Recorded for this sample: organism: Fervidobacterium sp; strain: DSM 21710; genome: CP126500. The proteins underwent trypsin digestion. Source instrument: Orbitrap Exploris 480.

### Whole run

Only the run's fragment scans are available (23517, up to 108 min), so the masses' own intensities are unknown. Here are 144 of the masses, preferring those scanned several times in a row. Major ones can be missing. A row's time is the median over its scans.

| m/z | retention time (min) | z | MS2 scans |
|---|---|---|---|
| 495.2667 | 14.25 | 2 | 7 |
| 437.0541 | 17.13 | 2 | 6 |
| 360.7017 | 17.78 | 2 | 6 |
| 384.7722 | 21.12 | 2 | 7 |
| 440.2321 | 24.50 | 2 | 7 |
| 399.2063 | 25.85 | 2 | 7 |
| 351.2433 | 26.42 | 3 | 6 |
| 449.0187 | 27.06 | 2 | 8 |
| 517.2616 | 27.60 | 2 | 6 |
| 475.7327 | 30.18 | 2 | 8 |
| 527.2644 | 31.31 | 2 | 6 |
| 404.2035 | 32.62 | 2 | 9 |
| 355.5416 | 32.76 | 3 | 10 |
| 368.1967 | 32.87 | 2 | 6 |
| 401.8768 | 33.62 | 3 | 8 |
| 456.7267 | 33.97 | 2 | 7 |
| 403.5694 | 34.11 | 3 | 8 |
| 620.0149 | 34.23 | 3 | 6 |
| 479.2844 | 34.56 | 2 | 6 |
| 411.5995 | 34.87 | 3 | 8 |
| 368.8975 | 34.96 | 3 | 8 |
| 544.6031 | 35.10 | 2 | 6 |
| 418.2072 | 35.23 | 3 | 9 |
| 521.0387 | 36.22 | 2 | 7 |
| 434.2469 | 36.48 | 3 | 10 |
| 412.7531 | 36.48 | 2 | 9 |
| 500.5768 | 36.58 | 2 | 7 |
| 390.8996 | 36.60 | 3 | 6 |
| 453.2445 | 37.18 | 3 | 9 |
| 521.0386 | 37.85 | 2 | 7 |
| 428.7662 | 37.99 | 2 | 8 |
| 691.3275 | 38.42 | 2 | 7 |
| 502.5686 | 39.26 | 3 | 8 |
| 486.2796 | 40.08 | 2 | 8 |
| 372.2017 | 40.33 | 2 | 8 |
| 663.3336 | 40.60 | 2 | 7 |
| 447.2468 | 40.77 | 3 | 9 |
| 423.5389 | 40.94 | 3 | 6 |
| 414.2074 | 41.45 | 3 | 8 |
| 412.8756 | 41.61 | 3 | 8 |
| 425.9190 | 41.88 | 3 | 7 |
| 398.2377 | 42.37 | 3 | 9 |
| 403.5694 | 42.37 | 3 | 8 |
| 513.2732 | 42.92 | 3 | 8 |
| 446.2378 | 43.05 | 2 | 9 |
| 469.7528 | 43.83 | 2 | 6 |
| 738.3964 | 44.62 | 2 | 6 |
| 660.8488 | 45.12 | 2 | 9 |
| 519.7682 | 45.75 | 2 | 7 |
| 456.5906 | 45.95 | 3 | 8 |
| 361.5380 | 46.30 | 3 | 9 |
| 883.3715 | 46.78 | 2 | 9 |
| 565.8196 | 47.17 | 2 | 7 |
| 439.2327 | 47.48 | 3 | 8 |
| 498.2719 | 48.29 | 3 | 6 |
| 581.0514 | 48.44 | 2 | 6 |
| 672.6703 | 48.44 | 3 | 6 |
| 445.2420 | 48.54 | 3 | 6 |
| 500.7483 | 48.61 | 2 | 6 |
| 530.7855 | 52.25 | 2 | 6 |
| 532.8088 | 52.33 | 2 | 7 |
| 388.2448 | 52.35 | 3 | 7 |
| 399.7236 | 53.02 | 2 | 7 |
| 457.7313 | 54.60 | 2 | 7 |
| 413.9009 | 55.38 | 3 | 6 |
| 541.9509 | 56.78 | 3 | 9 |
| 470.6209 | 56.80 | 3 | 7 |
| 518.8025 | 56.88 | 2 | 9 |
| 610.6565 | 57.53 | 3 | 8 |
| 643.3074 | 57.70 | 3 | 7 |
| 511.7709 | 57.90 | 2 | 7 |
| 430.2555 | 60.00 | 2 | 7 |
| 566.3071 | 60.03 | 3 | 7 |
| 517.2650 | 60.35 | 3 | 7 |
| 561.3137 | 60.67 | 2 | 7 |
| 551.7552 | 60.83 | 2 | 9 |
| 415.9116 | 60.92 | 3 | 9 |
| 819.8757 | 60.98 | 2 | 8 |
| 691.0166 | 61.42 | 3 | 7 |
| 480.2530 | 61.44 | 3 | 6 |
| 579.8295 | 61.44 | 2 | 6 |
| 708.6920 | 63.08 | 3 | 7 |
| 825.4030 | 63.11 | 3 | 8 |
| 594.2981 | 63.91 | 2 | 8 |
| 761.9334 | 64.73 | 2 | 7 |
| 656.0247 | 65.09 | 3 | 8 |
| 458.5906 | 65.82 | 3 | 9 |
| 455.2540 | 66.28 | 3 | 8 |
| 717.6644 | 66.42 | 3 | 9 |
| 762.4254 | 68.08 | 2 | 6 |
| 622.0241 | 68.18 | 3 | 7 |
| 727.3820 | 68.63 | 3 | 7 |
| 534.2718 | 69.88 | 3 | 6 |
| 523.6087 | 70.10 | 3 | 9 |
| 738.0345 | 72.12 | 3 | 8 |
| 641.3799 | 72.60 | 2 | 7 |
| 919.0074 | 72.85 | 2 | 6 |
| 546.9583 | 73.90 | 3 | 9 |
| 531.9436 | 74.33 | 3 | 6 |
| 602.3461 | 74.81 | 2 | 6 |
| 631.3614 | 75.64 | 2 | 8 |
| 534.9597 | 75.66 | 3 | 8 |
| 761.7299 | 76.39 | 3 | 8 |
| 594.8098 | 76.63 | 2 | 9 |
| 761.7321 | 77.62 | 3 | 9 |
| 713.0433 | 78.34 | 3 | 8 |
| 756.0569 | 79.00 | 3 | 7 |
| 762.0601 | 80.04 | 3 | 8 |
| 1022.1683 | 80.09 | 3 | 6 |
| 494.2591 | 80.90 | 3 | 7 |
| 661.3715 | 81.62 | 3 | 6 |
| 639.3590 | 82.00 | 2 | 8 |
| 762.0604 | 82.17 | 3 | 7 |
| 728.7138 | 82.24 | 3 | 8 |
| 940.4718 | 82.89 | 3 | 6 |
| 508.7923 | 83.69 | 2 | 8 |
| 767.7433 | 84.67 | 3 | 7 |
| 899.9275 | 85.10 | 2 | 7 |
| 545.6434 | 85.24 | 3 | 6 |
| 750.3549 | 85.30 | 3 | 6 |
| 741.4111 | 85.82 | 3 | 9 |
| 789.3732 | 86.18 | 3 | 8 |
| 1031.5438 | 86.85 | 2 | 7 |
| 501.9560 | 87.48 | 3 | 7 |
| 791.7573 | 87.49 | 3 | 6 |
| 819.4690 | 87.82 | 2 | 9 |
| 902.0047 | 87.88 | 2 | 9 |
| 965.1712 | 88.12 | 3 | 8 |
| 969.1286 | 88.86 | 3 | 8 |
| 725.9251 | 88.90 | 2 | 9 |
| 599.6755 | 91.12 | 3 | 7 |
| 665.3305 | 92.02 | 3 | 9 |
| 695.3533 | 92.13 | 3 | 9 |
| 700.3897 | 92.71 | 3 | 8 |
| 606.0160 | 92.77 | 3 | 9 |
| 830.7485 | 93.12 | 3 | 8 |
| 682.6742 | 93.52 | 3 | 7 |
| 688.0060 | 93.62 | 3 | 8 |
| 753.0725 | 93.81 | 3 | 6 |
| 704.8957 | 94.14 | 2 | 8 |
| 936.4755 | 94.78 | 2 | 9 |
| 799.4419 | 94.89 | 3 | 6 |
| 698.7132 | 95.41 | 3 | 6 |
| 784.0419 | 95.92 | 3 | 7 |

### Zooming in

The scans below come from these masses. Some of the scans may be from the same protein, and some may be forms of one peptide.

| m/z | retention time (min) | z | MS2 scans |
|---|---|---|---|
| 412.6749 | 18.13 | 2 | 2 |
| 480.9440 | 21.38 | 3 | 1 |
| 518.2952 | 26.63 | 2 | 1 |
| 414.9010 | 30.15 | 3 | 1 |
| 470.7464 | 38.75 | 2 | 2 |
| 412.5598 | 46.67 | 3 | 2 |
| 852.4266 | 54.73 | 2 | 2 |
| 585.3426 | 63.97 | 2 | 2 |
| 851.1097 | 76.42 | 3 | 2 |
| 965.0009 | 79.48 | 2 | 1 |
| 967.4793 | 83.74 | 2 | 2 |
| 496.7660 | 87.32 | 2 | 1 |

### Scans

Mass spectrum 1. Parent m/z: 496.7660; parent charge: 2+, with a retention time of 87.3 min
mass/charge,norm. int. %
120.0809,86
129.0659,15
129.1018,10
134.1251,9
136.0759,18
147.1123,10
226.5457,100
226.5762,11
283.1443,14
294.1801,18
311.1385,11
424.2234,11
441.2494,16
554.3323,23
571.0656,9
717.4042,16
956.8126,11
First choice: GAFYLFFK
Certainty: very strong
Source protein: Aspartate aminotransferase (ENT72_04510, A0A172T5X8, Fervidobacterium pennivorans)
Peak assignments: 120.0809 is imm. F; 129.0659 is b2; 129.1018 is y1-H2O; 136.0759 is imm. Y; 147.1123 is y1; 283.1443 is int(FY-CO); 294.1801 is y2; 311.1385 is int(FY); 424.2234 is y3-NH3; 441.2494 is y3; 554.3323 is y4; 717.4042 is y5

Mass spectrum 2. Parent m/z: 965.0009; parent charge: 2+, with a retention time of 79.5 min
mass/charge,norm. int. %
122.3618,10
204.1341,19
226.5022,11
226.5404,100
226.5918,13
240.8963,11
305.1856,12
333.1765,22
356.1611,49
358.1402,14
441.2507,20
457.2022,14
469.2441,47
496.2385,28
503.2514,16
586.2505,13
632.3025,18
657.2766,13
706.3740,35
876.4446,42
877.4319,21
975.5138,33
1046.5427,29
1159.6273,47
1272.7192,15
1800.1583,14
First choice: ENNVEAILAVGGGSVVDSAK
Certainty: strong
Source protein: Iron-containing alcohol dehydrogenase (ENT78_11065, A0A7V4KFM2, Fervidobacterium pennivorans)
Peak assignments: 305.1856 is y3; 358.1402 is b3; 457.2022 is b4; 586.2505 is b5; 657.2766 is b6; 876.4446 is y10; 975.5138 is y11; 1046.5427 is y12; 1159.6273 is y13; 1272.7192 is y14

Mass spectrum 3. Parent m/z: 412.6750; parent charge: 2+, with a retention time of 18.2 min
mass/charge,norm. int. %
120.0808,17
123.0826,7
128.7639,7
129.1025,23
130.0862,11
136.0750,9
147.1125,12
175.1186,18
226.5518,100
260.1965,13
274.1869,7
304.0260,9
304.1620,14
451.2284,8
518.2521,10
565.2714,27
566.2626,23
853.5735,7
First choice: no confident match

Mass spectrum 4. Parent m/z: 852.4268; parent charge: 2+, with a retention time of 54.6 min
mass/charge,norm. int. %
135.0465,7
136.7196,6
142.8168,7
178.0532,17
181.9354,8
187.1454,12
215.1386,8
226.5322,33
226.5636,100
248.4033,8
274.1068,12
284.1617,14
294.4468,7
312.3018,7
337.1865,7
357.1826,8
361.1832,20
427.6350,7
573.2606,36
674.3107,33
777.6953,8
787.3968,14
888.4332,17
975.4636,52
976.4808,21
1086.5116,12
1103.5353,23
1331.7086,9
First choice: LTSADLQSTITPDEGR
Certainty: very strong
Source protein: LuxR family transcriptional regulator (ENT72_04000, A0A172T467, Fervidobacterium pennivorans)
Peak assignments: 187.1454 is a2; 215.1386 is b2; 284.1617 is b3-H2O; 361.1832 is y3; 573.2606 is y5; 674.3107 is y6; 787.3968 is y7; 888.4332 is y8; 975.4636 is y9; 1086.5116 is y10-NH3; 1103.5353 is y10

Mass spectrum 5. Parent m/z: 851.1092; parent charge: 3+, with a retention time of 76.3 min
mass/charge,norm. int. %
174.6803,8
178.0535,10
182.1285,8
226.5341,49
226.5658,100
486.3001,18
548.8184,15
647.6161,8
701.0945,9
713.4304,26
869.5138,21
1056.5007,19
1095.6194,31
First choice: TLGQSHFDGLIEGTPEGVGGIPITR
Certainty: weak
Source protein: LuxR family transcriptional regulator (ENT72_04000, A0A172T467, Fervidobacterium pennivorans), if the peptide is right
Peak assignments: 486.3001 is y4; 713.4304 is y7; 869.5138 is y9; 1056.5007 is b10; 1095.6194 is y11

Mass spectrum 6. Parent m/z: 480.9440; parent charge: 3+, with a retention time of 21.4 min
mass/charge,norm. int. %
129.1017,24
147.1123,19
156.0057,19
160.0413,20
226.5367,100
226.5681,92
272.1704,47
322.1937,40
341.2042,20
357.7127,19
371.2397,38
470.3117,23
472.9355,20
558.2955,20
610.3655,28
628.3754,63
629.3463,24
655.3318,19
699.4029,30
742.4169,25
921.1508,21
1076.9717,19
First choice: KKDGEIAAGTVVPR
Certainty: very strong
Source protein: LuxR family transcriptional regulator (ENT72_04000, A0A172T467, Fervidobacterium pennivorans)
Peak assignments: 129.1017 is b2²⁺; 272.1704 is y2; 341.2042 is y7-H2O²⁺; 371.2397 is y3; 470.3117 is y4; 558.2955 is b5; 610.3655 is y6-H2O; 628.3754 is y6; 699.4029 is y7; 742.4169 is b7

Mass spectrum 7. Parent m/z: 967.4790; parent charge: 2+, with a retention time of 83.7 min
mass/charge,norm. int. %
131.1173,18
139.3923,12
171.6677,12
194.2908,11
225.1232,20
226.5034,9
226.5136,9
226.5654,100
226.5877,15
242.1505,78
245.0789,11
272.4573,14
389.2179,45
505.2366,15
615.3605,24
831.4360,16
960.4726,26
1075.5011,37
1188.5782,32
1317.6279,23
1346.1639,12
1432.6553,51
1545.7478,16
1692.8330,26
First choice: IQFIDELDETDNVNLR
Certainty: very strong
Source protein: LuxR family transcriptional regulator (ENT72_04000, A0A172T467, Fervidobacterium pennivorans)
Peak assignments: 225.1232 is b2-NH3; 242.1505 is b2; 245.0789 is int(DE); 389.2179 is b3; 615.3605 is y5; 831.4360 is y7; 960.4726 is y8; 1075.5011 is y9; 1188.5782 is y10; 1317.6279 is y11; 1432.6553 is y12; 1545.7478 is y13

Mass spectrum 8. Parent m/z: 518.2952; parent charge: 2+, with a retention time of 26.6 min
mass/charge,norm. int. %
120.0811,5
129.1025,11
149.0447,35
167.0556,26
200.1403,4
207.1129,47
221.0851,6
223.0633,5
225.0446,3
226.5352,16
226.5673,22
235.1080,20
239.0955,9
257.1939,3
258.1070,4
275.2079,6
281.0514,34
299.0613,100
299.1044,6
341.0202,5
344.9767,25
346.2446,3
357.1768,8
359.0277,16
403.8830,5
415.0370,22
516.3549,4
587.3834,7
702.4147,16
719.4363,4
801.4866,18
First choice: SFVDAAVAKK
Certainty: very strong
Source protein: LuxR family transcriptional regulator (ENT72_04000, A0A172T467, Fervidobacterium pennivorans)
Peak assignments: 120.0811 is imm. F; 129.1025 is y1-H2O; 207.1129 is a2; 235.1080 is b2; 258.1070 is int(DAA); 275.2079 is y2; 346.2446 is y3; 357.1768 is int(VDAA); 516.3549 is y5; 587.3834 is y6; 702.4147 is y7; 801.4866 is y8

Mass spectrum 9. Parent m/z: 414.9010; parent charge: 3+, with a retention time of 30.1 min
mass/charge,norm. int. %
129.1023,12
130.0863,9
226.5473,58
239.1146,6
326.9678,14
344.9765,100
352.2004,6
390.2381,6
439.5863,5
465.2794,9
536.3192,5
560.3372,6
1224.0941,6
First choice: HTLLAM(+15.99)DGIKK
Certainty: very strong
Source protein: LuxR family transcriptional regulator (ENT72_04000, A0A172T467, Fervidobacterium pennivorans)
Peak assignments: 129.1023 is y1-H2O; 130.0863 is y1-NH3; 239.1146 is b2; 352.2004 is b3; 465.2794 is b4; 536.3192 is b5; 560.3372 is y5

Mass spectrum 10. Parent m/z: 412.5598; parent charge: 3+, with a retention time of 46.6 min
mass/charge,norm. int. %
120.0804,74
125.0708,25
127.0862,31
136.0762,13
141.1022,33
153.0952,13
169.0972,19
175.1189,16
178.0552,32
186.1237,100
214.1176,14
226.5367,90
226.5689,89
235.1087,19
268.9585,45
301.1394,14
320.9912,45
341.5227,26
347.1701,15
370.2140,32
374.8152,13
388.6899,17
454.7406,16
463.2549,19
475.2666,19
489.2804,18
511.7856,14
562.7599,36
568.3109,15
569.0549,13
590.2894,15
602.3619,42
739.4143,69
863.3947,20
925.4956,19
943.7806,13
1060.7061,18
First choice: NVPWHINSIR
Certainty: very strong
Source protein: LuxR family transcriptional regulator (ENT72_04000, A0A172T467, Fervidobacterium pennivorans)
Peak assignments: 175.1189 is y1; 186.1237 is a2; 214.1176 is b2; 341.5227 is y8³⁺; 370.2140 is y6²⁺; 454.7406 is y7-NH3²⁺; 463.2549 is y7²⁺; 489.2804 is y4; 511.7856 is y8²⁺; 602.3619 is y5; 739.4143 is y6; 925.4956 is y7

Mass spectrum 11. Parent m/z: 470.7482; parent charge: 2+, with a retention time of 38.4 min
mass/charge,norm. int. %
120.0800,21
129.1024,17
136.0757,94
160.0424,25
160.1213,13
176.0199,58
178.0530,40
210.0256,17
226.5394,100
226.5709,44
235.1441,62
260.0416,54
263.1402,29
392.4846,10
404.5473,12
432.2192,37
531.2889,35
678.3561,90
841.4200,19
First choice: VYFVAGER
Certainty: very strong
Source protein: Alanyl-tRNA editing protein (ENT78_03610, A0A7V4KCD5, Fervidobacterium pennivorans)
Peak assignments: 120.0800 is imm. F; 136.0757 is imm. Y; 235.1441 is a2; 263.1402 is b2; 432.2192 is y4; 531.2889 is y5; 678.3561 is y6; 841.4200 is y7

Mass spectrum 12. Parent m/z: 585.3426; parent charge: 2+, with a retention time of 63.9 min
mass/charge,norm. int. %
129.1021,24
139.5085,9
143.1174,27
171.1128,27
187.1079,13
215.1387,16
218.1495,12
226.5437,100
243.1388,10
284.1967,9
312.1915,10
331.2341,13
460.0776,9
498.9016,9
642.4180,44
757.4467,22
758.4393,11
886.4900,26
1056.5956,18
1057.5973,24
First choice: LGLEDPTIIAK
Certainty: very strong
Source protein: LuxR family transcriptional regulator (ENT72_04000, A0A172T467, Fervidobacterium pennivorans)
Peak assignments: 129.1021 is y1-H2O; 143.1174 is a2; 171.1128 is b2; 215.1387 is int(TI); 218.1495 is y2; 284.1967 is b3; 312.1915 is int(PTI); 331.2341 is y3; 642.4180 is y6; 757.4467 is y7; 886.4900 is y8; 1056.5956 is y10

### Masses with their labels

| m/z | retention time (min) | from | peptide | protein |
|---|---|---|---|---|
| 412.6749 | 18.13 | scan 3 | unassigned | - |
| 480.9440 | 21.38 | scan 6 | KKDGEIAAGTVVPR | LuxR family transcriptional regulator (A0A172T467) |
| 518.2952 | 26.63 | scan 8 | SFVDAAVAKK | LuxR family transcriptional regulator (A0A172T467) |
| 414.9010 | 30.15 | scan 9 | HTLLAM(+15.99)DGIKK | LuxR family transcriptional regulator (A0A172T467) |
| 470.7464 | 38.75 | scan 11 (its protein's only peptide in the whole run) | VYFVAGER | Alanyl-tRNA editing protein (A0A7V4KCD5) (rests on one peptide) |
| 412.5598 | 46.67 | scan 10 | NVPWHINSIR | LuxR family transcriptional regulator (A0A172T467) |
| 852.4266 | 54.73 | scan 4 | LTSADLQSTITPDEGR | LuxR family transcriptional regulator (A0A172T467) |
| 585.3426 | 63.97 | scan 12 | LGLEDPTIIAK | LuxR family transcriptional regulator (A0A172T467) |
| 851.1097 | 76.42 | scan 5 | TLGQSHFDGLIEGTPEGVGGIPITR (uncertain) | LuxR family transcriptional regulator (A0A172T467), if the peptide is right |
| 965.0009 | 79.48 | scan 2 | ENNVEAILAVGGGSVVDSAK | Iron-containing alcohol dehydrogenase (A0A7V4KFM2) |
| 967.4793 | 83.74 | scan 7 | IQFIDELDETDNVNLR | LuxR family transcriptional regulator (A0A172T467) |
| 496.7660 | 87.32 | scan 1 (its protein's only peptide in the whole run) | GAFYLFFK | Aspartate aminotransferase (A0A172T5X8) (rests on one peptide) |

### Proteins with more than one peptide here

- Scans 4, 6, 7, 8, 9, 10 and 12: 7 peptides of LuxR family transcriptional regulator (ENT72_04000, A0A172T467, Fervidobacterium pennivorans). These scans cover residues 197-206, 320-345, 352-362, 421-434, 473-488 and 537-547 of its 732 residues. Scan 5 may belong here too.